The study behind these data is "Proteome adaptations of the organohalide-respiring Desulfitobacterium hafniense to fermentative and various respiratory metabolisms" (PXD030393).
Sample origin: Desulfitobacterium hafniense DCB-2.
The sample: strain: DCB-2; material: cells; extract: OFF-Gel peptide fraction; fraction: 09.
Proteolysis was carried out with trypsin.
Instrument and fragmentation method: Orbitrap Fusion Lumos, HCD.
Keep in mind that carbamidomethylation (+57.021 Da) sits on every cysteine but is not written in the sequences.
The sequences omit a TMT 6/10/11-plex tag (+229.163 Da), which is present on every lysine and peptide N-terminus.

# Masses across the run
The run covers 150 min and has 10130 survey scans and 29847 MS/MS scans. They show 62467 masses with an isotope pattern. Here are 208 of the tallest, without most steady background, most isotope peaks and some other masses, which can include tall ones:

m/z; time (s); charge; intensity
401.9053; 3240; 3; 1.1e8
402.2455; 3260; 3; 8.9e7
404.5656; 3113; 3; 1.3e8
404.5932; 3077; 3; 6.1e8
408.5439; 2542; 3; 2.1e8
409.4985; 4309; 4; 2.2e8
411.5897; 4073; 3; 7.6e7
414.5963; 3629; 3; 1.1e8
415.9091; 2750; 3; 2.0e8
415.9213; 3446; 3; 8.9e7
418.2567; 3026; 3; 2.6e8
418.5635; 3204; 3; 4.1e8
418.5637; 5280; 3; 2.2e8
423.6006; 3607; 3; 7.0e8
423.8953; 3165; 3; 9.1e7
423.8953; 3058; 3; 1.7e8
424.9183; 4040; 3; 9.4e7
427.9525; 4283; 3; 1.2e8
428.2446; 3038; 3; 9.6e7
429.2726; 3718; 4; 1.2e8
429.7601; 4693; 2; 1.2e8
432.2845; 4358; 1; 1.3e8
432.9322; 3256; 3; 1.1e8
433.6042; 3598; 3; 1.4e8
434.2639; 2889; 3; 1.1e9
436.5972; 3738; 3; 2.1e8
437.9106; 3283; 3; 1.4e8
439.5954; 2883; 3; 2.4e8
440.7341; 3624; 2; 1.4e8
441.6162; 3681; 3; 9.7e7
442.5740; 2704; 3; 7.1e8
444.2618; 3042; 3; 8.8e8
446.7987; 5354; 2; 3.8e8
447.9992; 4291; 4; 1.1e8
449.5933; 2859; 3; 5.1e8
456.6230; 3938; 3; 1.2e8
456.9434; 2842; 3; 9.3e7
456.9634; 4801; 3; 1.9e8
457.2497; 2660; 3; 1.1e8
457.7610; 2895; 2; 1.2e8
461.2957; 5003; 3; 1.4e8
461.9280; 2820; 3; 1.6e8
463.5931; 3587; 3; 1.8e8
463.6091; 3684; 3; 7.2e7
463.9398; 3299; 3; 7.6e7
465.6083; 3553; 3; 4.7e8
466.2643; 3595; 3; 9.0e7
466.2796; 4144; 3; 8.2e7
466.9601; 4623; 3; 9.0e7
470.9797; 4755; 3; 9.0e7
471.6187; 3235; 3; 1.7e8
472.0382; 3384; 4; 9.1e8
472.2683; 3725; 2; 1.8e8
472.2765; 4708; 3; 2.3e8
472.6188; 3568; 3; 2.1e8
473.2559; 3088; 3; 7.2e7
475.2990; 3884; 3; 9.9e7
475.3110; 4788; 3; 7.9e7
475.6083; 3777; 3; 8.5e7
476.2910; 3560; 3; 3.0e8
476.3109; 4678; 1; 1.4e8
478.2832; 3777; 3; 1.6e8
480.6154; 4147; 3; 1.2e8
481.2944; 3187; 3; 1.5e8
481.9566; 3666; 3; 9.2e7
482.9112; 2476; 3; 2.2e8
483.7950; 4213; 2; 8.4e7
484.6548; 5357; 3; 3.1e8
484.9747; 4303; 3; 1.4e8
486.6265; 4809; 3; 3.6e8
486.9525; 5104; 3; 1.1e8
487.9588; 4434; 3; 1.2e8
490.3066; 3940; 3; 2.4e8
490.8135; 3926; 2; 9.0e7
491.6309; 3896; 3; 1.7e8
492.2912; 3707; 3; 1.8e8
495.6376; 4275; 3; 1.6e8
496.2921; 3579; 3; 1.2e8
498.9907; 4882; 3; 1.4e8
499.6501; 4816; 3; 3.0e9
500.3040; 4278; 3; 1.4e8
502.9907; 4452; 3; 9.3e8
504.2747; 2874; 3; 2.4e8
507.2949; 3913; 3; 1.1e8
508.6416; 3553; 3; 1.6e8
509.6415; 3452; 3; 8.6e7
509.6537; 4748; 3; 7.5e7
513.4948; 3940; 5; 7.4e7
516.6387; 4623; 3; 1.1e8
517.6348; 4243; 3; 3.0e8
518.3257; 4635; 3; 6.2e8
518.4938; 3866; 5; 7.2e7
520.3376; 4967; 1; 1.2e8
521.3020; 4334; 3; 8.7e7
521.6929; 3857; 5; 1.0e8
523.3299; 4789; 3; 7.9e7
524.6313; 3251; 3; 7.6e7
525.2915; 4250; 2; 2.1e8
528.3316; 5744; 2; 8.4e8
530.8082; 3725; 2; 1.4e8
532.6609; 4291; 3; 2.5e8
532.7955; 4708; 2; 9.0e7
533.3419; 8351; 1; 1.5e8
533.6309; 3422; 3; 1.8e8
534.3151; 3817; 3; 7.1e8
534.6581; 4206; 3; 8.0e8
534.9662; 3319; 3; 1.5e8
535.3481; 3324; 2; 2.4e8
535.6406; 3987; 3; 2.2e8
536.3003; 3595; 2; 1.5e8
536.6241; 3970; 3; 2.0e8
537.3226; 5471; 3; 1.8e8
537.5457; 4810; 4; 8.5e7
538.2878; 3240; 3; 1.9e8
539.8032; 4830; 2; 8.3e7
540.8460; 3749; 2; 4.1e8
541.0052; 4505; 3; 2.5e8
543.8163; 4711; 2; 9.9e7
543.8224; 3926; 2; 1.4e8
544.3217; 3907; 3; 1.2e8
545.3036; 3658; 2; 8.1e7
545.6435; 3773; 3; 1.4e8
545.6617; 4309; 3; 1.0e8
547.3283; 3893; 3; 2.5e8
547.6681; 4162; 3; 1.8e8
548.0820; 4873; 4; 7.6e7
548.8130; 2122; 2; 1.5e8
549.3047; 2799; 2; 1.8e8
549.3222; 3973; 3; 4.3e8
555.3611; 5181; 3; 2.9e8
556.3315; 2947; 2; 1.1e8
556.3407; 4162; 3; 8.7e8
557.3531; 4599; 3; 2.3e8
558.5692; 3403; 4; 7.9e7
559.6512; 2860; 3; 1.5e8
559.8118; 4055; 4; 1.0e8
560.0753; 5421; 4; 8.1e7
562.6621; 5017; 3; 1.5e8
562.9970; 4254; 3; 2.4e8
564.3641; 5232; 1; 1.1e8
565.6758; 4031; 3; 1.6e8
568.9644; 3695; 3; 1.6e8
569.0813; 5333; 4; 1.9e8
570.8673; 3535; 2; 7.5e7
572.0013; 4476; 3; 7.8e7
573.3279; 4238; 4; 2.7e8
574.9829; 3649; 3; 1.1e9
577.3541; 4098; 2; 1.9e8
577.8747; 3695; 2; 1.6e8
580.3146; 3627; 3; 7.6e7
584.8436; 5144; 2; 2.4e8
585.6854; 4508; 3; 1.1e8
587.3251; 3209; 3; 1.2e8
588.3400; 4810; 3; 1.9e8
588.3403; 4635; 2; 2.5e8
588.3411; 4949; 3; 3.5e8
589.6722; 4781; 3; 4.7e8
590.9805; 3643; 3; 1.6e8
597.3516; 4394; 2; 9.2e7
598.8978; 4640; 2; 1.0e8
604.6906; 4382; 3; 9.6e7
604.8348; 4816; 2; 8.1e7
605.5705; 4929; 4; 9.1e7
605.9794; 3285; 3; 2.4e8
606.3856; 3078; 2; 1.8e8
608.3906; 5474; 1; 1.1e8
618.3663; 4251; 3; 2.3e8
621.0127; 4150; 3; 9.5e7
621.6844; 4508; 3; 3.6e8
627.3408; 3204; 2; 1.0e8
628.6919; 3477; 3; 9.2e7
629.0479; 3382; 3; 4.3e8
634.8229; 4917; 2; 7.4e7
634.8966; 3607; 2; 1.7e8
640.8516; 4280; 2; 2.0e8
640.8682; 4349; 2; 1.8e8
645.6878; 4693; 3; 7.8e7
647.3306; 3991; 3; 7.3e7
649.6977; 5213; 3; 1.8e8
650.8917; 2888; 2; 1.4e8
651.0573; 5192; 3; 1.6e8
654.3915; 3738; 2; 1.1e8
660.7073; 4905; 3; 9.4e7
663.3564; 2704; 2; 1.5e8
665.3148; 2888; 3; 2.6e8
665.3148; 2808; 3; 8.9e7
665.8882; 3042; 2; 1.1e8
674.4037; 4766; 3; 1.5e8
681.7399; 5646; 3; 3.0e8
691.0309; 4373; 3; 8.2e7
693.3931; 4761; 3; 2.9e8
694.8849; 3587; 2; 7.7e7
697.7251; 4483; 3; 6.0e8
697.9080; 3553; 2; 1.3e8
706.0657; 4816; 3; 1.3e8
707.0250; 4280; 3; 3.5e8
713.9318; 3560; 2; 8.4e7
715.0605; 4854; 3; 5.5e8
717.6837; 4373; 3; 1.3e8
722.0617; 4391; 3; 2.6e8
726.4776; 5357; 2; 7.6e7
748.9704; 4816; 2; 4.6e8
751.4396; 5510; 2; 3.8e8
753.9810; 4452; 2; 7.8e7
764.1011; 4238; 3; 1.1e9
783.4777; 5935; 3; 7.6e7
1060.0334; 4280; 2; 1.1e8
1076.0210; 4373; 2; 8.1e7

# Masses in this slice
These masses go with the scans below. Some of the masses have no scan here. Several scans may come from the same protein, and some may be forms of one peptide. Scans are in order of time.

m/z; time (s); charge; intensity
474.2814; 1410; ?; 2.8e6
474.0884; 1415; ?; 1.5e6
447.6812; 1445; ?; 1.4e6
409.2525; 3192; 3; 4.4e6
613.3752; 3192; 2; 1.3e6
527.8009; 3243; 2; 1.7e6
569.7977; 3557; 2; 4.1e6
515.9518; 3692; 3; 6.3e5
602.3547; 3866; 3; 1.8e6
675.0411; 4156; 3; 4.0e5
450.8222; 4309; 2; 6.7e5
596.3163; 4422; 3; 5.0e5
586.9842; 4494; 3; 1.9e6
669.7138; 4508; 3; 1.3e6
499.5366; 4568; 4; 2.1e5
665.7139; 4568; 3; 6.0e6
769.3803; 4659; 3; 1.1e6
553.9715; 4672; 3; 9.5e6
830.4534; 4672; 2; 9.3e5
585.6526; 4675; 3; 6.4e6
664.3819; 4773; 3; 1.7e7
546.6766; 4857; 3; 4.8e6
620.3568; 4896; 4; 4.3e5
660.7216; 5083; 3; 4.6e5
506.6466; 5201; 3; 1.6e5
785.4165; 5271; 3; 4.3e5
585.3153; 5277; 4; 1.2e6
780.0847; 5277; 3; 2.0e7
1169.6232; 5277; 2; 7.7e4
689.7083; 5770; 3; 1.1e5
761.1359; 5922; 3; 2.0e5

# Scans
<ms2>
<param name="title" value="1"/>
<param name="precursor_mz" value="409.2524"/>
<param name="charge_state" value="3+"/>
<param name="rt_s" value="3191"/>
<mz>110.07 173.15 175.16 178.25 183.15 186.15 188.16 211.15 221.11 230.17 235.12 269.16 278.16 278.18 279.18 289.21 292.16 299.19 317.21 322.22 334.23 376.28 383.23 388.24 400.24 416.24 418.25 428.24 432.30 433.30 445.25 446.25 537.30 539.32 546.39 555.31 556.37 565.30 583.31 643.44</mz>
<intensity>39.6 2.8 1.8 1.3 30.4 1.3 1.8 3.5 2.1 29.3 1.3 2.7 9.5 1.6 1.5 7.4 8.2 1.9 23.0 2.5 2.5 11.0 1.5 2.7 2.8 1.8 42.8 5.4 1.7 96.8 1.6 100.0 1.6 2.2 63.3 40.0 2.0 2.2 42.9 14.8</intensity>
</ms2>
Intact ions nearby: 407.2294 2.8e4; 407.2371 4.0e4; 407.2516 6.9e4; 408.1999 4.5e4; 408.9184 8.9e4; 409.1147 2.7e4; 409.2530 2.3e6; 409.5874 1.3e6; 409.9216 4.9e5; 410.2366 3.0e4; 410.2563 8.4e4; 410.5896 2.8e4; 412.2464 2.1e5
Fragment matches: 376.28: y1, 433.30: y2, 546.39: y3, 643.44: y4, 322.22: y4++, 317.21: b1, 446.25: b2, 583.31: b3, 292.16: b3++, 428.24: b2-H2O, 565.30: b3-H2O, 289.21: a1, 418.25: a2, 555.31: a3, 183.15: int(PL-CO), 211.15: int(PL), 235.12: int(HP), 110.07: H immonium, 230.17: intact tag
Likeliest peptide: SEHPLGK
Confidence: confident
Source protein: Cd(2+)-exporting ATPase (Dhaf_0093, B8FY57)

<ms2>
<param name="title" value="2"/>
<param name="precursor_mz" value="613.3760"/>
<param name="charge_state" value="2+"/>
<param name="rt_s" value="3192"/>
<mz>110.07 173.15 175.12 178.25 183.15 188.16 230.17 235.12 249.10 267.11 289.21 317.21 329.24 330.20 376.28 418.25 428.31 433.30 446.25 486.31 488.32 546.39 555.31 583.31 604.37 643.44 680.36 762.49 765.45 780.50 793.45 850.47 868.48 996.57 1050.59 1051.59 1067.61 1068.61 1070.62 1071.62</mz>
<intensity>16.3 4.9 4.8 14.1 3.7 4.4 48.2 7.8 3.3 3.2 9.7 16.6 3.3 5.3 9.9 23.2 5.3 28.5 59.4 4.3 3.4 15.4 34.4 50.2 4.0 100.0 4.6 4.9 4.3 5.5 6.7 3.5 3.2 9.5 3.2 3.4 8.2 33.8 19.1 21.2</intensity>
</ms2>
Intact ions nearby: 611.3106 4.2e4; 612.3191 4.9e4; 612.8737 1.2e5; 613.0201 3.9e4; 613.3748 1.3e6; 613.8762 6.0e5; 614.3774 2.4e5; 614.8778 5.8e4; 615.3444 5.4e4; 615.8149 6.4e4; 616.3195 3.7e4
The same neutral mass as scan 1, at another charge and at about the same time. Shared peaks include scan 1's b1, b2, b3, y1, y2, y3 and y4.
Fragment matches: 376.28: y1, 433.30: y2, 546.39: y3, 643.44: y4, 780.50: y5, 317.21: b1, 446.25: b2, 583.31: b3, 680.36: b4, 793.45: b5, 850.47: b6, 289.21: a1, 418.25: a2, 555.31: a3, 765.45: a5, 604.37: prec-H2O++, 235.12: int(HP), 249.10: int(EH-H2O), 267.11: int(EH), 110.07: H immonium, 230.17: intact tag
Likeliest peptide: SEHPLGK
Confidence: confident
Source protein: Cd(2+)-exporting ATPase (Dhaf_0093, B8FY57)

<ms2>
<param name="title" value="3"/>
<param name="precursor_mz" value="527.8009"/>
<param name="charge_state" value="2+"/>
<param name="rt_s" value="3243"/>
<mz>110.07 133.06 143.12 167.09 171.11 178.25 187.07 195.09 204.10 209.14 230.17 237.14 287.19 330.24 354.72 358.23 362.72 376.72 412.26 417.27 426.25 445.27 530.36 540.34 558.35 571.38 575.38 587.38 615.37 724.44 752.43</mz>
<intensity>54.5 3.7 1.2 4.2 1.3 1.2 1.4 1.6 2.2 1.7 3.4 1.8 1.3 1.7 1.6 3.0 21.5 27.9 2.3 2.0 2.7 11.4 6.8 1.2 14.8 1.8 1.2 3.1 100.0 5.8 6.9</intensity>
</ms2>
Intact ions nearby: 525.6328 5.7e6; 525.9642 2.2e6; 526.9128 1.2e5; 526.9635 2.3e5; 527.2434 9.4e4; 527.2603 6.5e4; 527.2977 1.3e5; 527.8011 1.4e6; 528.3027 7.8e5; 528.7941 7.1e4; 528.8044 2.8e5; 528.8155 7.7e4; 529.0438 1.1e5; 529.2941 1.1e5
Fragment matches: 133.06: y1, 204.10: y2, 287.19: b1, 358.23: b2, 445.27: b3, 558.35: b4, 615.37: b5, 752.43: b6, 376.72: b6++, 426.25: b7++, 187.07: y2-NH3, 540.34: b4-H2O, 330.24: a2, 417.27: a3, 530.36: a4, 587.38: a5, 724.44: a6, 143.12: int(LG-CO), 167.09: int(GH-CO), 171.11: int(LG), 195.09: int(GH), 209.14: int(HV-CO), 237.14: int(HV), 110.07: H immonium, 230.17: intact tag
Likeliest peptide: GASLGHVAN
Confidence: confident
Source protein: Formate dehydrogenase, alpha subunit (Dhaf_4271, B8FUK6)

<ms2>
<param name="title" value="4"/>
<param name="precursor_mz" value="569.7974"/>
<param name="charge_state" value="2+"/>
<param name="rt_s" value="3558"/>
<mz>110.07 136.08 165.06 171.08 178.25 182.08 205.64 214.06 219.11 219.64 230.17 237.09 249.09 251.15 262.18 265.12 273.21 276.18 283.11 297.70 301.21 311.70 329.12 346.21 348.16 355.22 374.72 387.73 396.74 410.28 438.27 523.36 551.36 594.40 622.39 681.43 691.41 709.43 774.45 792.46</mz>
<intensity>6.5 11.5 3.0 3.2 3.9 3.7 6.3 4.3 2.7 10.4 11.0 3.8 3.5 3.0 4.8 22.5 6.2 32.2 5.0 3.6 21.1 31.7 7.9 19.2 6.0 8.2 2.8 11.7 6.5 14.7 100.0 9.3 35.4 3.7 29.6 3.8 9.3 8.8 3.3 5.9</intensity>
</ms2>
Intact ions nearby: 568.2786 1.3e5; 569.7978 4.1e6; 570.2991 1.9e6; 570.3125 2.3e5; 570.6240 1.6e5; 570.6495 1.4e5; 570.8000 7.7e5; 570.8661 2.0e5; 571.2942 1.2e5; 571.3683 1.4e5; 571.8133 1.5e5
Fragment matches: 182.08: y1, 329.12: y2, 301.21: b1, 438.27: b2, 551.36: b3, 622.39: b4, 311.70: b4++, 709.43: b5, 355.22: b5++, 265.12: y2-CH4SO, 691.41: b5-H2O, 346.21: b5-H2O++, 792.46: b6-H2O, 396.74: b6-H2O++, 273.21: a1, 410.28: a2, 523.36: a3, 594.40: a4, 681.43: a5, 249.09: int(TM[Oxidation]), 251.15: int(HL), 110.07: H immonium, 136.08: Y immonium, 230.17: intact tag
Likeliest peptide: AHLASTM[Oxidation]Y
Confidence: confident
Source protein: DUF445 domain-containing protein (Dhaf_4525, B8FWM8)

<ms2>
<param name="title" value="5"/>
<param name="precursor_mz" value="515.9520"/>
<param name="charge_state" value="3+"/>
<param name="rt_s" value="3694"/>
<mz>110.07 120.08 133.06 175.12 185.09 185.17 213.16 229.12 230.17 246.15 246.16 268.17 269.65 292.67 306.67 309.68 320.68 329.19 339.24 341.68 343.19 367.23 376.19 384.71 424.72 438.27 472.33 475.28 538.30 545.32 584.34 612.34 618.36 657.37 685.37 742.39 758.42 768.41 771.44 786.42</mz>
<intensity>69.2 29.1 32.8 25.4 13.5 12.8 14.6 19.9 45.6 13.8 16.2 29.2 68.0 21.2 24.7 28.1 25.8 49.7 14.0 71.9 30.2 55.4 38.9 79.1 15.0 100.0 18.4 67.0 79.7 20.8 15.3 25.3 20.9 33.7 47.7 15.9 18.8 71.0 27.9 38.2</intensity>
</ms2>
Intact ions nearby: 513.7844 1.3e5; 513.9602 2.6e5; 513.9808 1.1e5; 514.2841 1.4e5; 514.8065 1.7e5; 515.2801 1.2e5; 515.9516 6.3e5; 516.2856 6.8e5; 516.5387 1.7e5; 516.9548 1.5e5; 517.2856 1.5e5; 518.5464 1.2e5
Fragment matches: 175.12: y1, 246.16: y2, 472.33: y4, 475.28: b3, 612.34: b4, 306.67: b4++, 771.44: y7-CH4SO, 584.34: a4, 110.07: H immonium, 230.17: intact tag
Likeliest peptide: STGHVTM[Oxidation]DLIAR
Confidence: probable
Source protein: Tripartite ATP-independent periplasmic transporter DctQ component (Dhaf_1794, B8FQF0)

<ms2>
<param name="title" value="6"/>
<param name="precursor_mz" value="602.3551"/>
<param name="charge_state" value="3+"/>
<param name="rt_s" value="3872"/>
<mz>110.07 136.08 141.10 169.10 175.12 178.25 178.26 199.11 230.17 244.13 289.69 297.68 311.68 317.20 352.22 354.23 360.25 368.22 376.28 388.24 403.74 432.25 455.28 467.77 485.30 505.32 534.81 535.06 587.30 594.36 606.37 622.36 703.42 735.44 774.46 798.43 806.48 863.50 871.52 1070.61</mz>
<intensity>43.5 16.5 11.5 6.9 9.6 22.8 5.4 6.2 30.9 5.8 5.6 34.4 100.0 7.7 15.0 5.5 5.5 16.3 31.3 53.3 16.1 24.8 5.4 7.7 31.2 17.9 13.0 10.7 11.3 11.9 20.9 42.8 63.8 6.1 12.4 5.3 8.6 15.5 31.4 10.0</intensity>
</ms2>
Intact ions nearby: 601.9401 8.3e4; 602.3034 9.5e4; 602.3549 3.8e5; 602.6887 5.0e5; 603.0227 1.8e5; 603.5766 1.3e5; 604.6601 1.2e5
Fragment matches: 376.28: y1, 505.32: y2, 606.37: y3, 703.42: y4, 352.22: y4++, 774.46: y5, 871.52: y6, 1070.61: y9, 317.20: b1, 388.24: b2, 485.30: b3, 622.36: b4, 311.68: b4++, 735.44: b5, 368.22: b5++, 806.48: b6, 403.74: b6++, 863.50: b7, 432.25: b7++, 467.77: b8++, 360.25: a2, 594.36: a4, 141.10: int(AP-CO), 169.10: int(AP), 199.11: int(PT), 110.07: H immonium, 230.17: intact tag
Likeliest peptide: SAPHIAGAPAPTEK
Confidence: confident
Source protein: Nitrate reductase gamma subunit (Dhaf_0248, B8G0P7)

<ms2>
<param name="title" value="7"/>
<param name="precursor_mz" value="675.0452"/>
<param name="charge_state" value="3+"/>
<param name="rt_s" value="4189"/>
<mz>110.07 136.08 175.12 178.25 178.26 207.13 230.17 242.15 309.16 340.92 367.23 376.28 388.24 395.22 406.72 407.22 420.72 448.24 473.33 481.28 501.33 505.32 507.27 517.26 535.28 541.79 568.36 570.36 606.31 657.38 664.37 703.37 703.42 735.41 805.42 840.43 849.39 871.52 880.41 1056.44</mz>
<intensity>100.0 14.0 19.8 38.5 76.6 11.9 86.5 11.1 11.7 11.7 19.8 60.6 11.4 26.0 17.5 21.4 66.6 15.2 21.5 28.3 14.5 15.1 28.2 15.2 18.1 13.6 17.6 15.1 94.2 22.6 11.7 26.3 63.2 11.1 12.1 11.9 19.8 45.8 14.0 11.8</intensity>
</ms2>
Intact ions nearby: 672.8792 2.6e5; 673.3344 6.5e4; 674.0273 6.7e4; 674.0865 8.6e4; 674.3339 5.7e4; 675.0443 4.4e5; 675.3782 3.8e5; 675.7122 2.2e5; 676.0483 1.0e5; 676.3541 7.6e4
Relative to scan 6, this peptide measures about 218.07 Da heavier. The peaks in common include that scan's y1, y2, y4 and y6. Shifted by that mass, divided by the ion's charge: scan 6's b1 to 535.28 (b2 here), b2 to 606.31 (b3 here), b3 to 703.37 (b4 here), b4 to 840.43 (b5 here), b4++ to 420.72 (b5++ here).
Fragment matches: 376.28: y1, 505.32: y2, 703.42: y4, 871.52: y6, 448.24: b1, 535.28: b2, 606.31: b3, 703.37: b4, 840.43: b5, 420.72: b5++, 517.26: b2-H2O, 242.15: int(IAG), 110.07: H immonium, 230.17: intact tag
Likeliest peptide: W[Dioxidation]SAPHIAGAPAPTEK
Confidence: probable
Source protein: Nitrate reductase gamma subunit (Dhaf_0248, B8G0P7)

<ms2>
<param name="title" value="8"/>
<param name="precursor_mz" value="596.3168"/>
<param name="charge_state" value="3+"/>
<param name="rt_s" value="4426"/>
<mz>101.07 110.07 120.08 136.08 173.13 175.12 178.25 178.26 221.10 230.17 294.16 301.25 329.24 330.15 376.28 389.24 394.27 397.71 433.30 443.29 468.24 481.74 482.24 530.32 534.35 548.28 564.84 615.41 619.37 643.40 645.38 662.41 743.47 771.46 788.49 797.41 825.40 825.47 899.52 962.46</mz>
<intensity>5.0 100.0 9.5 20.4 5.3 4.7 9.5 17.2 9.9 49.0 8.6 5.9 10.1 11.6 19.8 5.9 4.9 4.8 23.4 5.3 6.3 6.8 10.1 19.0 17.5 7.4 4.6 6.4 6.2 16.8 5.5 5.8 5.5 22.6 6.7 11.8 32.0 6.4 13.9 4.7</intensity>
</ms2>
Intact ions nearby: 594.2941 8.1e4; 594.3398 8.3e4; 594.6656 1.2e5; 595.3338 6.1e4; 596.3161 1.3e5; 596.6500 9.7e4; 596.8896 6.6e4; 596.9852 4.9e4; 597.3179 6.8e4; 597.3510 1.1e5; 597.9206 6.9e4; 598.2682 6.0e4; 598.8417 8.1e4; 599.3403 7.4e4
Fragment matches: 376.28: y1, 433.30: y2, 534.35: y3, 662.41: y4, 825.47: y5, 825.40: b4, 962.46: b5, 481.74: b5++, 645.38: y4-NH3, 797.41: a4, 101.07: Q immonium, 110.07: H immonium, 120.08: F immonium, 136.08: Y immonium, 230.17: intact tag
Likeliest peptide: FW[Dioxidation]TEHYQTGK
Confidence: probable
Source protein: Transcriptional regulator, AraC family (Dhaf_0011, B8FXX5)

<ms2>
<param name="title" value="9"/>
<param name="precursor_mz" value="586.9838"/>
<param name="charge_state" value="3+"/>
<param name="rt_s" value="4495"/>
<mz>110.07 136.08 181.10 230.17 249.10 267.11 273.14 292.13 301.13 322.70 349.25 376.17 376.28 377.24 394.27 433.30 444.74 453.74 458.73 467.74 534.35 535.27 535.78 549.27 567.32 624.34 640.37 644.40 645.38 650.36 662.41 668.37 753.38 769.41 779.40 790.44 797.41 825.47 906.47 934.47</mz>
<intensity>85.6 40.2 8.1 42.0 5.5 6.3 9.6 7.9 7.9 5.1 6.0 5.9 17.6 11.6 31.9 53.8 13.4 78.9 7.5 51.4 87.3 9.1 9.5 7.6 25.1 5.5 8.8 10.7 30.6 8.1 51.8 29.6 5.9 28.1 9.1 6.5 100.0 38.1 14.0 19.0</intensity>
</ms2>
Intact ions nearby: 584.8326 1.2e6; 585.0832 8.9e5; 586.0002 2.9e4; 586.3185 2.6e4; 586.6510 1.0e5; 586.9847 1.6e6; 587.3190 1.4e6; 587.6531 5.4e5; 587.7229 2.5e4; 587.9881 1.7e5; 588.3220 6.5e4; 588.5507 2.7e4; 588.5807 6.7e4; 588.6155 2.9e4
Relative to scan 8, this peptide measures about 28.00 Da lighter. Shared peaks include that scan's y1, y2, y3, y4 and y5. Moved by the same mass, divided by the ion's charge: scan 8's b4 to 797.41, b5 to 934.47, b5++ to 467.74.
Fragment matches: 376.28: y1, 433.30: y2, 534.35: y3, 662.41: y4, 825.47: y5, 377.24: b1, 567.32: b2, 668.37: b3, 797.41: b4, 934.47: b5, 467.74: b5++, 549.27: b6++, 644.40: y4-H2O, 645.38: y4-NH3, 322.70: y4-H2O++, 650.36: b3-H2O, 779.40: b4-H2O, 458.73: b5-H2O++, 349.25: a1, 640.37: a3, 769.41: a4, 906.47: a5, 249.10: int(EH-H2O), 267.11: int(EH), 273.14: int(HY-CO), 292.13: int(W[Trp->Kynurenin]T), 301.13: int(HY), 110.07: H immonium, 136.08: Y immonium, 230.17: intact tag
Likeliest peptide: FW[Trp->Kynurenin]TEHYQTGK
Confidence: probable
Source protein: Transcriptional regulator, AraC family (Dhaf_0011, B8FXX5)

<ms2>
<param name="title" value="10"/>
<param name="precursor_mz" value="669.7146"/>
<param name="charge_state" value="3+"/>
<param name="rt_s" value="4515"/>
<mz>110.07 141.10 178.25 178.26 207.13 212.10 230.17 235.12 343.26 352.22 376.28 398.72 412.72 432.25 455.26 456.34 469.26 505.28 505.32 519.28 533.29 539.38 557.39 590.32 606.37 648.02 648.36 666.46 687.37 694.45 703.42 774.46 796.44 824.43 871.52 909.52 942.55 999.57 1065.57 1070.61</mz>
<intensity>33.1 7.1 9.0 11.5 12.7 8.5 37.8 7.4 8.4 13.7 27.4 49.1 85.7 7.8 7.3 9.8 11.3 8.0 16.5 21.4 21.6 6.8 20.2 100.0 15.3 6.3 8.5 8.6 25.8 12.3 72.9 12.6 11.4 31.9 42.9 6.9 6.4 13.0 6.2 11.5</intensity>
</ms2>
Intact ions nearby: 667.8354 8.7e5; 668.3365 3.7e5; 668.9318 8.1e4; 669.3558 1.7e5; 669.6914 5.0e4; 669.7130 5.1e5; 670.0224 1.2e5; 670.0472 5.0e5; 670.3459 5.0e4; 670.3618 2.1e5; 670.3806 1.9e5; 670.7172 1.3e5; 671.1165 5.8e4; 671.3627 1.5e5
Compared with scan 7, this peptide measures about 15.99 Da lighter. The peaks in common include scan 7's y1, y2, y4 and y6. Moved by the same mass: scan 7's b1 to 432.25, b2 to 519.28, b3 to 590.32, b4 to 687.37, b5 to 824.43.
Fragment matches: 376.28: y1, 505.32: y2, 606.37: y3, 703.42: y4, 352.22: y4++, 774.46: y5, 871.52: y6, 942.55: y7, 999.57: y8, 1070.61: y9, 432.25: b1, 519.28: b2, 590.32: b3, 687.37: b4, 824.43: b5, 412.72: b5++, 469.26: b6++, 1065.57: b8, 533.29: b8++, 796.44: a5, 207.13: int(PH-CO), 235.12: int(PH), 110.07: H immonium, 230.17: intact tag
Likeliest peptide: W[Oxidation]SAPHIAGAPAPTEK
Confidence: likely
Source protein: Nitrate reductase gamma subunit (Dhaf_0248, B8G0P7), if the peptide is right

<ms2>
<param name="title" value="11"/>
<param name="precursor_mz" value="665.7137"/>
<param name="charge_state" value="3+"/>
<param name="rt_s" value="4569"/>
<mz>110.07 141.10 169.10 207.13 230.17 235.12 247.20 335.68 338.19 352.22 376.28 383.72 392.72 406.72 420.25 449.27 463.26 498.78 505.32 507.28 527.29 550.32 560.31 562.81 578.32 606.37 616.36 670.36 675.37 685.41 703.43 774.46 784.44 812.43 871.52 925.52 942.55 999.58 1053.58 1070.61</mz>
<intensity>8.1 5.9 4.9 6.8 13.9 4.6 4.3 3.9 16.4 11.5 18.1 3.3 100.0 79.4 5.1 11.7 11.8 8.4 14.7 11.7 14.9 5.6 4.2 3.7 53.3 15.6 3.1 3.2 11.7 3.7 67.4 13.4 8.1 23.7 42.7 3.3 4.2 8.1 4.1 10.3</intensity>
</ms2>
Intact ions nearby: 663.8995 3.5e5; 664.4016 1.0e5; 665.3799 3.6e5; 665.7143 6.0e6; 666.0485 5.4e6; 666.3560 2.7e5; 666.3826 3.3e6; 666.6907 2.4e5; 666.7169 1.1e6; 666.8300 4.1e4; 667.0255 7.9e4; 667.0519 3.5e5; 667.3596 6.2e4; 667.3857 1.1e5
Compared with scan 7, this peptide measures about 27.99 Da lighter. Shared peaks include scan 7's y1, y2, y4 and y6. Moved by the same mass: scan 7's b1 to 420.25, b2 to 507.28, b3 to 578.32, b4 to 675.37, b5 to 812.43.
Fragment matches: 376.28: y1, 505.32: y2, 606.37: y3, 703.43: y4, 352.22: y4++, 774.46: y5, 871.52: y6, 942.55: y7, 999.58: y8, 1070.61: y9, 420.25: b1, 507.28: b2, 578.32: b3, 675.37: b4, 812.43: b5, 406.72: b5++, 925.52: b6, 463.26: b6++, 498.78: b7++, 1053.58: b8, 527.29: b8++, 562.81: b9++, 685.41: y4-H2O, 560.31: b3-H2O, 550.32: a3, 784.44: a5, 141.10: int(AP-CO), 169.10: int(AP), 207.13: int(PH-CO), 235.12: int(PH), 110.07: H immonium, 230.17: intact tag
Likeliest peptide: W[Trp->Kynurenin]SAPHIAGAPAPTEK
Confidence: probable
Source protein: Nitrate reductase gamma subunit (Dhaf_0248, B8G0P7)

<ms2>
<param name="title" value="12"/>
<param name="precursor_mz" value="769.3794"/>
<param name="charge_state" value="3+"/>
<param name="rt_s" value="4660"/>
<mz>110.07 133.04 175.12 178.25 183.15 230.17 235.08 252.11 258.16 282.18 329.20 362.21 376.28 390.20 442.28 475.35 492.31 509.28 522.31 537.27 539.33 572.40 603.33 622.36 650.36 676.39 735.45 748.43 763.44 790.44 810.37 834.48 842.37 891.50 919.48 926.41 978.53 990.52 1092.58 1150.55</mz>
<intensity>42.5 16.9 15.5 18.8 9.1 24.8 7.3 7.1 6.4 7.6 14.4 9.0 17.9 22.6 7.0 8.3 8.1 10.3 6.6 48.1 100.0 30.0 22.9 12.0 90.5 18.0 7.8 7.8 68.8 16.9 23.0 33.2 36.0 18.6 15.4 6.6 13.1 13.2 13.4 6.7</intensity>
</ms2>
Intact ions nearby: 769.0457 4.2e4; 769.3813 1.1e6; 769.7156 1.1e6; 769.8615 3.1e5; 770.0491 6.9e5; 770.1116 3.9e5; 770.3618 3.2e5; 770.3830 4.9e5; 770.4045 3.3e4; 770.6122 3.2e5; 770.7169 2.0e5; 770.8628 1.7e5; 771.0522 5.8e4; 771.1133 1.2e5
Fragment matches: 175.12: y1, 603.33: y5, 390.20: b1, 537.27: b2, 650.36: b3, 763.44: b4, 834.48: b5, 891.50: b6, 978.53: b7, 1092.58: b8, 258.16: y2-CH4SO, 329.20: y3-CH4SO, 442.28: y4-CH4SO, 539.33: y5-CH4SO, 676.39: y6-CH4SO, 790.44: y7-CH4SO, 919.48: y8-CH4SO, 990.52: y9-CH4SO, 1150.55: y10-CH4SO, 362.21: a1, 509.28: a2, 622.36: a3, 735.45: a4, 252.11: int(NH), 282.18: int(PIA), 110.07: H immonium, 133.04: C(cam) immonium, 230.17: intact tag
Likeliest peptide: CFLIAGSNCAENHPIAM[Oxidation]R
Confidence: confident
Source protein: Formate dehydrogenase, alpha subunit (Dhaf_4271, B8FUK6)

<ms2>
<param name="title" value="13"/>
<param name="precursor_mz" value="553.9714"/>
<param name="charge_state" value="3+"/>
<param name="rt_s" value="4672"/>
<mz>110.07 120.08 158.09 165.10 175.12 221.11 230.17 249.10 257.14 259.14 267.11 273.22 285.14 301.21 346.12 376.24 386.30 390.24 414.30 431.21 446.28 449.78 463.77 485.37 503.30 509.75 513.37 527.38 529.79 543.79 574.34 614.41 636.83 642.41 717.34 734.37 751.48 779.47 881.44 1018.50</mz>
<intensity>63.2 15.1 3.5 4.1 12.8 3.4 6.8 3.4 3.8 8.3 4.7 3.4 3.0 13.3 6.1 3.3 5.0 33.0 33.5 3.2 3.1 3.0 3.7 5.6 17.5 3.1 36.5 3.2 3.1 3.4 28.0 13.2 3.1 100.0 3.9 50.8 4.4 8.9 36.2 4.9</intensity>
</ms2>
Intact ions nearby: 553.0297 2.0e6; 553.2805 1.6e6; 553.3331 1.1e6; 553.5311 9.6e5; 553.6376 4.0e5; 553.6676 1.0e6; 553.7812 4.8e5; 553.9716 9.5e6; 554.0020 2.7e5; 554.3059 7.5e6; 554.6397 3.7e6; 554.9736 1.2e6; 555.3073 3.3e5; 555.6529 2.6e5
Fragment matches: 175.12: y1, 446.28: y4, 503.30: y5, 574.34: y6, 734.37: y7, 881.44: y8, 1018.50: y9, 509.75: y9++, 301.21: b1, 414.30: b2, 513.37: b3, 642.41: b4, 779.47: b5, 390.24: b5++, 463.77: b6++, 543.79: b7++, 158.09: y1-NH3, 259.14: y2-NH3, 717.34: y7-NH3, 273.22: a1, 386.30: a2, 485.37: a3, 614.41: a4, 751.48: a5, 249.10: int(EH-H2O), 257.14: int(HF-CO), 267.11: int(EH), 285.14: int(HF), 346.12: int(CAGG), 110.07: H immonium, 120.08: F immonium, 230.17: intact tag
Likeliest peptide: ALVEHFCAGGITR
Confidence: confident
Source protein: Formate dehydrogenase, alpha subunit (Dhaf_4271, B8FUK6)

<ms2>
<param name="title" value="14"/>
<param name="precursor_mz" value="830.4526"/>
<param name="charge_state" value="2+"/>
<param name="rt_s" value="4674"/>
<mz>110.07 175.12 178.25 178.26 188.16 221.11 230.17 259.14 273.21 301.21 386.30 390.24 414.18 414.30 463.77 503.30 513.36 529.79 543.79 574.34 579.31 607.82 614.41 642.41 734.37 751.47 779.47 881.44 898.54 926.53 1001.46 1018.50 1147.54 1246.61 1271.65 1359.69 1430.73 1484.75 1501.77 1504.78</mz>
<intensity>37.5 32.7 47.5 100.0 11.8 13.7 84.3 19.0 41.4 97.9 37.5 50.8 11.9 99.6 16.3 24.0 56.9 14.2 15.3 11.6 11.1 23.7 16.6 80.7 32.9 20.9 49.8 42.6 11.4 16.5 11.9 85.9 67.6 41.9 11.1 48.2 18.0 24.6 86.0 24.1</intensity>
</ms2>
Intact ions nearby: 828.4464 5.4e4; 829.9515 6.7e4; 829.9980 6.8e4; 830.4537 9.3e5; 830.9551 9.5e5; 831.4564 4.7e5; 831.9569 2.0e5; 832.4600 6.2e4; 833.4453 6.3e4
Same neutral mass as scan 13, in a different charge state and at about the same time. Shared peaks include that scan's b6++, b7++, y1, y5, y6, y7, y8 and y9.
Fragment matches: 175.12: y1, 503.30: y5, 574.34: y6, 734.37: y7, 881.44: y8, 1018.50: y9, 1147.54: y10, 1246.61: y11, 1359.69: y12, 301.21: b1, 414.30: b2, 513.36: b3, 642.41: b4, 779.47: b5, 926.53: b6, 463.77: b6++, 543.79: b7++, 579.31: b8++, 607.82: b9++, 1271.65: b10, 259.14: y2-NH3, 273.21: a1, 386.30: a2, 614.41: a4, 751.47: a5, 898.54: a6, 414.18: int(EHF), 110.07: H immonium, 230.17: intact tag
Likeliest peptide: ALVEHFCAGGITR
Confidence: confident
Source protein: Formate dehydrogenase, alpha subunit (Dhaf_4271, B8FUK6)

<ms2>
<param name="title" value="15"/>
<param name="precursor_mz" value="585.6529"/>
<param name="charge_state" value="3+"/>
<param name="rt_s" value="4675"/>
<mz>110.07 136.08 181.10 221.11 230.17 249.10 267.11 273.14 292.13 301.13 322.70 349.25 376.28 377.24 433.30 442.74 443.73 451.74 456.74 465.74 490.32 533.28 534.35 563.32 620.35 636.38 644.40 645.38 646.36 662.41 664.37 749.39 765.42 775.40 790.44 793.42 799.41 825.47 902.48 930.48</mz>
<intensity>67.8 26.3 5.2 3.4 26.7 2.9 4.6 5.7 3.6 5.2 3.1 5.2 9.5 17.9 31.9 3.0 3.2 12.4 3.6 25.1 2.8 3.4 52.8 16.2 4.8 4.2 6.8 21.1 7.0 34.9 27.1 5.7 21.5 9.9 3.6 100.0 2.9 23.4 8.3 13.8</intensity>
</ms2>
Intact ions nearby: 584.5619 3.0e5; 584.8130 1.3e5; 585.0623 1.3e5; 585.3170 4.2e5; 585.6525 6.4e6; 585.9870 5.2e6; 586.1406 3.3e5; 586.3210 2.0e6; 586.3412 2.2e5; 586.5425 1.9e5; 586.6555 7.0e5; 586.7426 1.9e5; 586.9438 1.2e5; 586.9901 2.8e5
Relative to scan 9, the neutral mass is about 3.99 Da lighter. The peaks in common include scan 9's b1, y1, y2, y3, y4 and y5. Shifted by that mass, divided by the ion's charge: that scan's b2 to 563.32, b3 to 664.37, b4 to 793.42, b5 to 930.48, b5++ to 465.74.
Fragment matches: 376.28: y1, 433.30: y2, 534.35: y3, 662.41: y4, 825.47: y5, 377.24: b1, 563.32: b2, 664.37: b3, 793.42: b4, 930.48: b5, 465.74: b5++, 644.40: y4-H2O, 645.38: y4-NH3, 322.70: y4-H2O++, 646.36: b3-H2O, 775.40: b4-H2O, 456.74: b5-H2O++, 349.25: a1, 636.38: a3, 765.42: a4, 902.48: a5, 249.10: int(EH-H2O), 267.11: int(EH), 273.14: int(HY-CO), 292.13: int(YQ), 301.13: int(HY), 110.07: H immonium, 136.08: Y immonium, 230.17: intact tag
Likeliest peptide: FWTEHYQTGK
Confidence: confident
Source protein: Transcriptional regulator, AraC family (Dhaf_0011, B8FXX5)

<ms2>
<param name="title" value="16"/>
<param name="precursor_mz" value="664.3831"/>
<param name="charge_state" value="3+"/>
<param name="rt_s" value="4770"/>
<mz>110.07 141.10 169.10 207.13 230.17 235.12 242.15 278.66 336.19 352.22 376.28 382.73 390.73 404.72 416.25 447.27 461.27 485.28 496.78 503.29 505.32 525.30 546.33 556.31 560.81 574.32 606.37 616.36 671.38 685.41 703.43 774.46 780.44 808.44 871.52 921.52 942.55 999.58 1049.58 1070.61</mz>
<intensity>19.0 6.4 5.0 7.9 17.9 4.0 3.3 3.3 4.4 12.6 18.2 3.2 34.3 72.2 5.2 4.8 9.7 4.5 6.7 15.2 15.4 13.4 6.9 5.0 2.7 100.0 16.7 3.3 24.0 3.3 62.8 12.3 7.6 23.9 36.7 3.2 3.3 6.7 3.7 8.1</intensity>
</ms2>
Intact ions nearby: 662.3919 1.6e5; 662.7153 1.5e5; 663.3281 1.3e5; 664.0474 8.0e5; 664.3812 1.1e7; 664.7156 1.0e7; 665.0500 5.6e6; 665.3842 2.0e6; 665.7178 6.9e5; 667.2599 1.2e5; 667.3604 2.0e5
Against scan 11, this peptide measures about 3.99 Da lighter. Recurring here: that scan's y3, y4, y4++, y5, y6, y7, y8 and y9. Shifted by that mass: scan 11's b1 to 416.25, b2 to 503.29, b3 to 574.32, b4 to 671.38, b5 to 808.44.
Fragment matches: 376.28: y1, 505.32: y2, 606.37: y3, 703.43: y4, 352.22: y4++, 774.46: y5, 871.52: y6, 942.55: y7, 999.58: y8, 1070.61: y9, 416.25: b1, 503.29: b2, 574.32: b3, 671.38: b4, 808.44: b5, 404.72: b5++, 921.52: b6, 461.27: b6++, 496.78: b7++, 1049.58: b8, 525.30: b8++, 560.81: b9++, 685.41: y4-H2O, 485.28: b2-H2O, 556.31: b3-H2O, 546.33: a3, 780.44: a5, 141.10: int(AP-CO), 169.10: int(AP), 207.13: int(PH-CO), 235.12: int(PH), 242.15: int(IAG), 110.07: H immonium, 230.17: intact tag
Likeliest peptide: WSAPHIAGAPAPTEK
Confidence: confident
Source protein: Nitrate reductase gamma subunit (Dhaf_0248, B8G0P7)

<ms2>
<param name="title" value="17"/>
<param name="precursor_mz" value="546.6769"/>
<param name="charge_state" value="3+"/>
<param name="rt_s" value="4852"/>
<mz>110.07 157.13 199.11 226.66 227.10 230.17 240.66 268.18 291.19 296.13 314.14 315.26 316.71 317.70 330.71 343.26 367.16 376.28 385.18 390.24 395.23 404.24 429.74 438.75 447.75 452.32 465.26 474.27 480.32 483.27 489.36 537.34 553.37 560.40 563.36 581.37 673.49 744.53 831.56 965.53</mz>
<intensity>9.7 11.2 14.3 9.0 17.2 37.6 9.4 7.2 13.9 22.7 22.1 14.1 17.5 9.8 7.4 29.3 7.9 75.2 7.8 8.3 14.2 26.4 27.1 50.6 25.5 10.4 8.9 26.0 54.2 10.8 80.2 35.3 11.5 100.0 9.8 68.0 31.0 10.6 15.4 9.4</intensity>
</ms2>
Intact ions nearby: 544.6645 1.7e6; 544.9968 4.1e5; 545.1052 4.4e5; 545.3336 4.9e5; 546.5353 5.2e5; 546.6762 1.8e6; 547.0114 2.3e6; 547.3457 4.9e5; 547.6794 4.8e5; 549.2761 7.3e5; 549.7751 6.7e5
Fragment matches: 376.28: y1, 489.36: y2, 560.40: y3, 673.49: y4, 744.53: y5, 831.56: y6, 343.26: b1, 480.32: b2, 240.66: b2++, 581.37: b3, 291.19: b3++, 404.24: b5++, 447.75: b6++, 965.53: b7, 483.27: b7++, 563.36: b3-H2O, 330.71: b4-H2O++, 395.23: b5-H2O++, 438.75: b6-H2O++, 474.27: b7-H2O++, 315.26: a1, 452.32: a2, 553.37: a3, 199.11: int(TP), 227.10: int(PE), 296.13: int(PES-H2O), 314.14: int(PES), 385.18: int(PESA), 110.07: H immonium, 230.17: intact tag
Likeliest peptide: LHTPESALALK
Confidence: confident
Source protein: DUF445 domain-containing protein (Dhaf_4525, B8FWM8)

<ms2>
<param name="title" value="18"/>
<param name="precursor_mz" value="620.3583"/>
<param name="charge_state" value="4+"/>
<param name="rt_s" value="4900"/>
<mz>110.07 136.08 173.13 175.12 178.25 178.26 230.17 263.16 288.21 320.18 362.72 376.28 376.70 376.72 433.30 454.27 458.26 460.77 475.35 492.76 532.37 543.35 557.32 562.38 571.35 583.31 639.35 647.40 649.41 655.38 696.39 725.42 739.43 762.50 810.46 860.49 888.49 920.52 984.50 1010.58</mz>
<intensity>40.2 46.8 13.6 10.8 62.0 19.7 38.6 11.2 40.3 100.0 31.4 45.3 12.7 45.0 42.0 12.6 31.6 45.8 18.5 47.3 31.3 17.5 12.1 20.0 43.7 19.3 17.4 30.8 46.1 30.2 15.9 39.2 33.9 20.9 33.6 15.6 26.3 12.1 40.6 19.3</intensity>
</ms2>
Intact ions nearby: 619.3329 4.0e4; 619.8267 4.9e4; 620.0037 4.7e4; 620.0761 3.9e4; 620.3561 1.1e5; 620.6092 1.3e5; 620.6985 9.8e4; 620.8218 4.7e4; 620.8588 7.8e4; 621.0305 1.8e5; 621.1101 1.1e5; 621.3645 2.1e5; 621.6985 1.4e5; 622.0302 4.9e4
Fragment matches: 175.12: y1, 288.21: y2, 557.32: y7++, 655.38: y9++, 739.43: y11++, 458.26: b2, 571.35: b3, 725.42: b5, 888.49: b6, 543.35: a3, 860.49: a6, 110.07: H immonium, 136.08: Y immonium, 230.17: intact tag
Likeliest peptide: NNLPGYLPAPVHTDKDLR
Confidence: confident
Source protein: Formate dehydrogenase, alpha subunit (Dhaf_4271, B8FUK6)

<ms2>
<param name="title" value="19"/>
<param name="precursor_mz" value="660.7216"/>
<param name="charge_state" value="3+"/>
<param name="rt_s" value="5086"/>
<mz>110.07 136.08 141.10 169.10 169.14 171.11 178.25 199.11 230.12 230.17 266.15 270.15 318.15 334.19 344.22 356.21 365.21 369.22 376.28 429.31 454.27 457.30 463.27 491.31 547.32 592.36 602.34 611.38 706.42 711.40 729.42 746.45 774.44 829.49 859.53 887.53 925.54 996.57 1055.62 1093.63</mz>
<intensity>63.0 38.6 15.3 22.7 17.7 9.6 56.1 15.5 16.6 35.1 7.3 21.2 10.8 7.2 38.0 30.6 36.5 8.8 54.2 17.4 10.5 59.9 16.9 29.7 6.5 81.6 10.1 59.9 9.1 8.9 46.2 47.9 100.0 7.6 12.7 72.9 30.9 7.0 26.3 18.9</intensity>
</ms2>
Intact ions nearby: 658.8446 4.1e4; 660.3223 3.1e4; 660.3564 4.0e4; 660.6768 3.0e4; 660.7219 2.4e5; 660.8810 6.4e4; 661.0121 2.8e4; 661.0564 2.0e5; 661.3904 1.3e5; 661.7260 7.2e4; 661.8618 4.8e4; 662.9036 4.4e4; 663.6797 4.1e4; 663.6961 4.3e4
Fragment matches: 376.28: y1, 491.31: y2, 592.36: y3, 729.42: y4, 365.21: y4++, 925.54: y6, 463.27: y6++, 996.57: y7, 1093.63: y8, 547.32: y8++, 344.22: b1, 457.30: b2, 611.38: b4, 774.44: b5, 887.53: b6, 1055.62: b8, 711.40: y4-H2O, 356.21: y4-H2O++, 454.27: y6-H2O++, 429.31: a2, 746.45: a5, 859.53: a6, 141.10: int(PA-CO), 169.10: int(PA), 266.15: int(PAP), 318.15: int(PGY), 334.19: int(PVH), 110.07: H immonium, 136.08: Y immonium, 230.17: intact tag
Likeliest peptide: NLPGYLPAPVHTDK
Confidence: confident
Source protein: Formate dehydrogenase, alpha subunit (Dhaf_4271, B8FUK6)

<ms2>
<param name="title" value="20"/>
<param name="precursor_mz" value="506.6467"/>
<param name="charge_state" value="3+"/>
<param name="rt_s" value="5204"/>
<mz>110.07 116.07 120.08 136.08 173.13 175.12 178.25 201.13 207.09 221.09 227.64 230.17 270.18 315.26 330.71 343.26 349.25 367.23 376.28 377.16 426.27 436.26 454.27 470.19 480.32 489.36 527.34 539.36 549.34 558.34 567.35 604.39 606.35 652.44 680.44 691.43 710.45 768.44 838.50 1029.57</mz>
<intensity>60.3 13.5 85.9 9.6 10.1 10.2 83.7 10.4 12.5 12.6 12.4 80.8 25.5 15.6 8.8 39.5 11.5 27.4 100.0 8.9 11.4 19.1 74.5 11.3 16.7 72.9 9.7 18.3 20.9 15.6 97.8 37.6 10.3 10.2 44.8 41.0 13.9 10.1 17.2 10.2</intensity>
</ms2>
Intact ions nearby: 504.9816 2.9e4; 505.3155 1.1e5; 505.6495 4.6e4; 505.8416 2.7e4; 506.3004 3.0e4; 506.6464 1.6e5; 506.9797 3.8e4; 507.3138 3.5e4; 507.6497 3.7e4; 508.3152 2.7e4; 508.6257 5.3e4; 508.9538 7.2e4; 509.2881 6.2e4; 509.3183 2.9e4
Fragment matches: 376.28: y1, 489.36: y2, 604.39: y3, 691.43: y4, 838.50: y5, 367.23: b1, 454.27: b2, 227.64: b2++, 567.35: b3, 680.44: b4, 1029.57: b7, 436.26: b2-H2O, 549.34: b3-H2O, 426.27: a2, 539.36: a3, 652.44: a4, 173.13: int(SL-CO), 201.13: int(SL), 110.07: H immonium, 120.08: F immonium, 230.17: intact tag
Likeliest peptide: HSLLFSDIK
Confidence: confident
Source protein: 3'-5' exonuclease DinG (dinG, B8FZZ1)

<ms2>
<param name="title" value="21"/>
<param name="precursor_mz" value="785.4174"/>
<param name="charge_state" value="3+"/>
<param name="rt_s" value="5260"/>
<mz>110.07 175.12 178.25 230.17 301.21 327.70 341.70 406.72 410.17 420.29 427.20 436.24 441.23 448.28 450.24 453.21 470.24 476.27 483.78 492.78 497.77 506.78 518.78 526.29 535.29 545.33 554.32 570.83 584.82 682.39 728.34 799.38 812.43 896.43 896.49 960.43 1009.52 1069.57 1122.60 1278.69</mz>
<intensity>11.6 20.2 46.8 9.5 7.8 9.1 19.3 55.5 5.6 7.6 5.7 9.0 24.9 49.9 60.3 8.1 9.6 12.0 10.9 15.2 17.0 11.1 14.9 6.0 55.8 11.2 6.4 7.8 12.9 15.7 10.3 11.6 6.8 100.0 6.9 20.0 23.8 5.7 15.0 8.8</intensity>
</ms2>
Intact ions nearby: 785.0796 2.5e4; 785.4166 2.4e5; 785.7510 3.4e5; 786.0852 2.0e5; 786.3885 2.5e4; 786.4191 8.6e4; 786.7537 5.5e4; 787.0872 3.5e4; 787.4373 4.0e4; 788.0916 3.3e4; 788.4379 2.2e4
Fragment matches: -
Likeliest peptide: no confident match

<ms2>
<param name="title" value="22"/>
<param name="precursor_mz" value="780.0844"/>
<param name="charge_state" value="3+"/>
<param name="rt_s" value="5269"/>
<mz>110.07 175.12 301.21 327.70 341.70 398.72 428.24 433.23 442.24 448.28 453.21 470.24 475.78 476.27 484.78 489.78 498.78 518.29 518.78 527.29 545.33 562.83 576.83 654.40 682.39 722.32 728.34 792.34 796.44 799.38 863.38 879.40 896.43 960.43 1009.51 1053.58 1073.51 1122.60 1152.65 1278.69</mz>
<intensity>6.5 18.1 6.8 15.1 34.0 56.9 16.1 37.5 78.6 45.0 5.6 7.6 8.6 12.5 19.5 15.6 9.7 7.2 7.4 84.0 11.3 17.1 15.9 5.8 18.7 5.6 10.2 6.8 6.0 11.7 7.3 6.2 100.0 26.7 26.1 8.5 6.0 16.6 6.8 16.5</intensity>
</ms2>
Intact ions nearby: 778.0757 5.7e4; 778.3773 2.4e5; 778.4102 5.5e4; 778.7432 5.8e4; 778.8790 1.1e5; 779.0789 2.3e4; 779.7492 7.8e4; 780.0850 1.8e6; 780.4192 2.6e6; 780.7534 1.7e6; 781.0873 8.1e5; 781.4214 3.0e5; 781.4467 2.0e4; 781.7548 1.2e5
Fragment matches: 175.12: y1, 792.34: y7, 863.38: y8, 960.43: y9, 1073.51: y10, 301.21: b1, 448.28: b2, 545.33: b3, 682.39: b4, 341.70: b4++, 796.44: b5, 398.72: b5++, 442.24: b6++, 498.78: b7++, 1053.58: b8, 527.29: b8++, 1152.65: b9, 576.83: b9++, 470.24: y4-CH4SO, 728.34: y7-CH4SO, 799.38: y8-CH4SO, 896.43: y9-CH4SO, 1009.51: y10-CH4SO, 1122.60: y11-CH4SO, 1278.69: y13-CH4SO, 433.23: b6-H2O++, 489.78: b7-H2O++, 518.29: b8-H2O++, 518.78: b8-NH3++, 654.40: a4, 110.07: H immonium
Likeliest peptide: AFPHNSIGVILPAGSNPM[Oxidation]DR
Confidence: confident
Source protein: NH(3)-dependent NAD(+) synthetase (nadE, B8FWX5)

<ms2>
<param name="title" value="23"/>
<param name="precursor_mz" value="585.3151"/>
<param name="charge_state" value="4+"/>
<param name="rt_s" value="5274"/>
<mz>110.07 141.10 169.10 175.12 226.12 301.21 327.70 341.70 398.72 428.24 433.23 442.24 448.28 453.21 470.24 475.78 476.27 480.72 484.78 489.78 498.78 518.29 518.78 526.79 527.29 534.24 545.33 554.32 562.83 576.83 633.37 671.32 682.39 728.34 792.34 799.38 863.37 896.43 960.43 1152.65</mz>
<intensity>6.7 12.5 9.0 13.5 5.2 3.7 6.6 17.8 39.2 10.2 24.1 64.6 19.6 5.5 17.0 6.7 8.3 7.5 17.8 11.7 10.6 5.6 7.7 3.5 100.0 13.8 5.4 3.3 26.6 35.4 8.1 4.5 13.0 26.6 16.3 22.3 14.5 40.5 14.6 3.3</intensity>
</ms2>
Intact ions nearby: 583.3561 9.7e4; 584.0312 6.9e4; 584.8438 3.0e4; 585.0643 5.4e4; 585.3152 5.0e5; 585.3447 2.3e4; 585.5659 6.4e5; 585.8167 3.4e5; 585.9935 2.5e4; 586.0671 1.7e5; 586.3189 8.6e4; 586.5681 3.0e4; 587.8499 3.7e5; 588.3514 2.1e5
The same neutral mass as scan 22, in a different charge state and at about the same time. The peaks in common include scan 22's b7++, b8++, b9, b9++, y1, y7, y8 and y9.
Fragment matches: 175.12: y1, 534.24: y4, 792.34: y7, 863.37: y8, 960.43: y9, 480.72: y9++, 301.21: b1, 448.28: b2, 545.33: b3, 682.39: b4, 341.70: b4++, 398.72: b5++, 442.24: b6++, 498.78: b7++, 527.29: b8++, 1152.65: b9, 576.83: b9++, 633.37: b10++, 470.24: y4-CH4SO, 671.32: y6-CH4SO, 728.34: y7-CH4SO, 799.38: y8-CH4SO, 896.43: y9-CH4SO, 433.23: b6-H2O++, 489.78: b7-H2O++, 518.29: b8-H2O++, 518.78: b8-NH3++, 141.10: int(PA-CO), 169.10: int(PA), 226.12: int(PAG), 110.07: H immonium
Likeliest peptide: AFPHNSIGVILPAGSNPM[Oxidation]DR
Confidence: confident
Source protein: NH(3)-dependent NAD(+) synthetase (nadE, B8FWX5)

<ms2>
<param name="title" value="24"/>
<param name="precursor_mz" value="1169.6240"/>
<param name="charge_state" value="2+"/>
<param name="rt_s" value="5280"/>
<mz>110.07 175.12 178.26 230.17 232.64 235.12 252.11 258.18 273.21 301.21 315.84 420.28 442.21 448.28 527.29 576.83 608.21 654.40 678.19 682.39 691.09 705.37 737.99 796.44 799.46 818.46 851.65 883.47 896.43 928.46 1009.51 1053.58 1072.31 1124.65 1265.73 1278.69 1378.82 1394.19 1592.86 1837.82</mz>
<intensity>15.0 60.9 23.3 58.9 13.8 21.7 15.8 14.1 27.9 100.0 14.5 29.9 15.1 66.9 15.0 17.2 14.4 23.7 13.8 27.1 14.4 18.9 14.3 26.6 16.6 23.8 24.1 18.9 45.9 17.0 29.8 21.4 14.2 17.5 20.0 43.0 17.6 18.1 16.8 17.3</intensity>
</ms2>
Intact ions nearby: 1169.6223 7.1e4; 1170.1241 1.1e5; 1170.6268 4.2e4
The same neutral mass as scan 22, at another charge and at about the same time. Recurring here: scan 22's b1, b2, b4, b5, b8 and y1.
Fragment matches: 175.12: y1, 301.21: b1, 448.28: b2, 682.39: b4, 796.44: b5, 883.47: b6, 1053.58: b8, 1265.73: b10, 1378.82: b11, 896.43: y9-CH4SO, 1009.51: y10-CH4SO, 1278.69: y13-CH4SO, 1592.86: y16-CH4SO, 273.21: a1, 420.28: a2, 654.40: a4, 235.12: int(PH), 252.11: int(HN), 110.07: H immonium, 230.17: intact tag
Likeliest peptide: AFPHNSIGVILPAGSNPM[Oxidation]DR
Confidence: probable
Source protein: NH(3)-dependent NAD(+) synthetase (nadE, B8FWX5)

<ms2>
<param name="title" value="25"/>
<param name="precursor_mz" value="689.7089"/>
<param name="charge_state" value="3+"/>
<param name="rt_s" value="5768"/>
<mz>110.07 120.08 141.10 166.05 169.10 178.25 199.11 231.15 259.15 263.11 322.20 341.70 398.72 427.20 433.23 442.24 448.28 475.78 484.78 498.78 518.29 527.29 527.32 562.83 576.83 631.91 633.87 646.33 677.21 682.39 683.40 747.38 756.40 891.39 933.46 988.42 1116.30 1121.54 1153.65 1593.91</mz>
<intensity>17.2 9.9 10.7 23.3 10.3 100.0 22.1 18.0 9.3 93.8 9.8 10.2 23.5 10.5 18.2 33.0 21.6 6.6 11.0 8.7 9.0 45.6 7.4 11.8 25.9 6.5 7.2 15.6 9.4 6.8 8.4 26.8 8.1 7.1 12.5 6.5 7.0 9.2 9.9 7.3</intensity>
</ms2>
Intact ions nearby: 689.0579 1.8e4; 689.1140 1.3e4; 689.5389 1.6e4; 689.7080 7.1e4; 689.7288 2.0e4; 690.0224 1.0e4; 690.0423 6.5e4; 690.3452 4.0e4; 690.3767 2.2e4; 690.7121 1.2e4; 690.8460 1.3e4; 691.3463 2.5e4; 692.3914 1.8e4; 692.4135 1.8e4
Relative to scan 23, this peptide measures about 271.13 Da lighter. Recurring here: scan 23's b2, b4, b4++, b5++, b6++, b7++, b8++ and b9++. Moved by the same mass: that scan's y4 to 263.11 (y2 here).
Fragment matches: 166.05: y1, 263.11: y2, 448.28: b2, 682.39: b4, 341.70: b4++, 398.72: b5++, 442.24: b6++, 498.78: b7++, 527.29: b8++, 576.83: b9++, 199.11: y2-CH4SO, 527.32: b3-H2O, 433.23: b6-H2O++, 518.29: b8-H2O++, 141.10: int(PA-CO), 169.10: int(PA), 427.20: int(PAGSN), 110.07: H immonium, 120.08: F immonium
Likeliest peptide: AFPHNSIGVILPAGSNPM[Oxidation]
Confidence: confident
Source protein: NH(3)-dependent NAD(+) synthetase (nadE, B8FWX5)

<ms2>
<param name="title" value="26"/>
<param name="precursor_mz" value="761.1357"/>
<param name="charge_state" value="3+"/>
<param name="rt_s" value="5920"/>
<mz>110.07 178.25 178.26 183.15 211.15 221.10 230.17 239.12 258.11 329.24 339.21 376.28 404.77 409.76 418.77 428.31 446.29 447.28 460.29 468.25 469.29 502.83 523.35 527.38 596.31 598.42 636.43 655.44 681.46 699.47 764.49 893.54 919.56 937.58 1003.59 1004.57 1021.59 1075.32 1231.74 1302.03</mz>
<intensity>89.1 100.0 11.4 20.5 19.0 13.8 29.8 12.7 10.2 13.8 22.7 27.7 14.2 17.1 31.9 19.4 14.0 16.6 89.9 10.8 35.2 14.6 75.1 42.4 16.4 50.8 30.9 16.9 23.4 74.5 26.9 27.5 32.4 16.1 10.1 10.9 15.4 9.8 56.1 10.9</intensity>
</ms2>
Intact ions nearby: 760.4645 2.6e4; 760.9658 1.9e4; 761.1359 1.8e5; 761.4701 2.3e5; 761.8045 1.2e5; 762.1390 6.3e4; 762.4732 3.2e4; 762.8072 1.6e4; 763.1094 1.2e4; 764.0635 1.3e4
Fragment matches: 376.28: y1, 523.35: y2, 636.43: y3, 764.49: y4, 893.54: y5, 1021.59: y6, 1231.74: y8, 329.24: b1, 428.31: b2, 527.38: b3, 598.42: b4, 699.47: b5, 418.77: b6++, 937.58: b7, 469.29: b7++, 1003.59: y6-H2O, 1004.57: y6-NH3, 681.46: b5-H2O, 409.76: b6-H2O++, 919.56: b7-H2O, 460.29: b7-H2O++, 183.15: int(IP-CO), 211.15: int(IP), 221.10: int(TH-H2O), 239.12: int(TH), 258.11: int(QE), 339.21: int(PLQ), 468.25: int(PLQE), 596.31: int(PLQEQ), 110.07: H immonium, 230.17: intact tag
Likeliest peptide: VVVATHTIPLQEQIFK
Confidence: confident
Source protein: 3'-5' exonuclease DinG (dinG, B8FZZ1)

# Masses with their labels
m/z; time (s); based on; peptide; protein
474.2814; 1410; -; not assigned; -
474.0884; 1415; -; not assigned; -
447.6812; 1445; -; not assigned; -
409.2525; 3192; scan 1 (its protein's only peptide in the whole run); SEHPLGK; Cd(2+)-exporting ATPase (B8FY57) (rests on one peptide)
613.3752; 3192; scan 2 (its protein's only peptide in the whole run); SEHPLGK; Cd(2+)-exporting ATPase (B8FY57) (rests on one peptide)
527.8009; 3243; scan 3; GASLGHVAN; Formate dehydrogenase, alpha subunit (B8FUK6)
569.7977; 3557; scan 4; AHLASTM[Oxidation]Y; DUF445 domain-containing protein (B8FWM8)
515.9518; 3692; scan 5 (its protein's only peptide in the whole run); STGHVTM[Oxidation]DLIAR; Tripartite ATP-independent periplasmic transporter DctQ component (B8FQF0) (rests on one peptide)
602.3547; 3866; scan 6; SAPHIAGAPAPTEK; Nitrate reductase gamma subunit (B8G0P7)
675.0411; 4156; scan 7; W[Dioxidation]SAPHIAGAPAPTEK; Nitrate reductase gamma subunit (B8G0P7)
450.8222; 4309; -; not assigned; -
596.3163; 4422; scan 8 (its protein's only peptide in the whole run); FW[Dioxidation]TEHYQTGK; Transcriptional regulator, AraC family (B8FXX5) (rests on one peptide)
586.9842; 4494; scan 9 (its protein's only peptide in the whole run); FW[Trp->Kynurenin]TEHYQTGK; Transcriptional regulator, AraC family (B8FXX5) (rests on one peptide)
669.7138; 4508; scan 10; W[Oxidation]SAPHIAGAPAPTEK (uncertain); Nitrate reductase gamma subunit (B8G0P7), if the peptide is right
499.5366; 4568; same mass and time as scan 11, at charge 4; W[Trp->Kynurenin]SAPHIAGAPAPTEK; Nitrate reductase gamma subunit (B8G0P7)
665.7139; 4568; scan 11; W[Trp->Kynurenin]SAPHIAGAPAPTEK; Nitrate reductase gamma subunit (B8G0P7)
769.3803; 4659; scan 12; CFLIAGSNCAENHPIAM[Oxidation]R; Formate dehydrogenase, alpha subunit (B8FUK6)
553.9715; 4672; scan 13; ALVEHFCAGGITR; Formate dehydrogenase, alpha subunit (B8FUK6)
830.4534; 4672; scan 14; ALVEHFCAGGITR; Formate dehydrogenase, alpha subunit (B8FUK6)
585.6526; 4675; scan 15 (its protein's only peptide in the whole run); FWTEHYQTGK; Transcriptional regulator, AraC family (B8FXX5) (rests on one peptide)
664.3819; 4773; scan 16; WSAPHIAGAPAPTEK; Nitrate reductase gamma subunit (B8G0P7)
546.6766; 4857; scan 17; LHTPESALALK; DUF445 domain-containing protein (B8FWM8)
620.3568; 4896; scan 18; NNLPGYLPAPVHTDKDLR; Formate dehydrogenase, alpha subunit (B8FUK6)
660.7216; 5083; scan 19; NLPGYLPAPVHTDK; Formate dehydrogenase, alpha subunit (B8FUK6)
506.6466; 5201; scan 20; HSLLFSDIK; dinG
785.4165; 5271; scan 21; not assigned; -
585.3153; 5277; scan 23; AFPHNSIGVILPAGSNPM[Oxidation]DR; nadE
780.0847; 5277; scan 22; AFPHNSIGVILPAGSNPM[Oxidation]DR; nadE
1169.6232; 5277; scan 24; AFPHNSIGVILPAGSNPM[Oxidation]DR; nadE
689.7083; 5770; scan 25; AFPHNSIGVILPAGSNPM[Oxidation]; nadE
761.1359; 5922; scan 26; VVVATHTIPLQEQIFK; dinG

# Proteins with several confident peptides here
- Scans 3, 12, 13, 14, 18 and 19: 5 peptides of Formate dehydrogenase, alpha subunit (Dhaf_4271, B8FUK6). These scans cover residues 87-95, 220-237, 452-469 and 896-908 of its 1016 residues.
- Scans 4 and 17: 2 peptides of DUF445 domain-containing protein (Dhaf_4525, B8FWM8). These scans cover residues 278-285 and 300-310 of its 407 residues.
- Scans 6, 7, 11 and 16: 2 peptides of Nitrate reductase gamma subunit (Dhaf_0248, B8G0P7). These scans cover residues 282-296 of its 299 residues. Scan 10 may belong here too.
- Scans 20 and 26: 2 peptides of 3'-5' exonuclease DinG (dinG, B8FZZ1). These scans cover residues 305-320 and 437-445 of its 929 residues.
- Scans 22, 23, 24 and 25: 2 peptides of NH(3)-dependent NAD(+) synthetase (nadE, B8FWX5). These scans cover residues 50-69 of its 255 residues.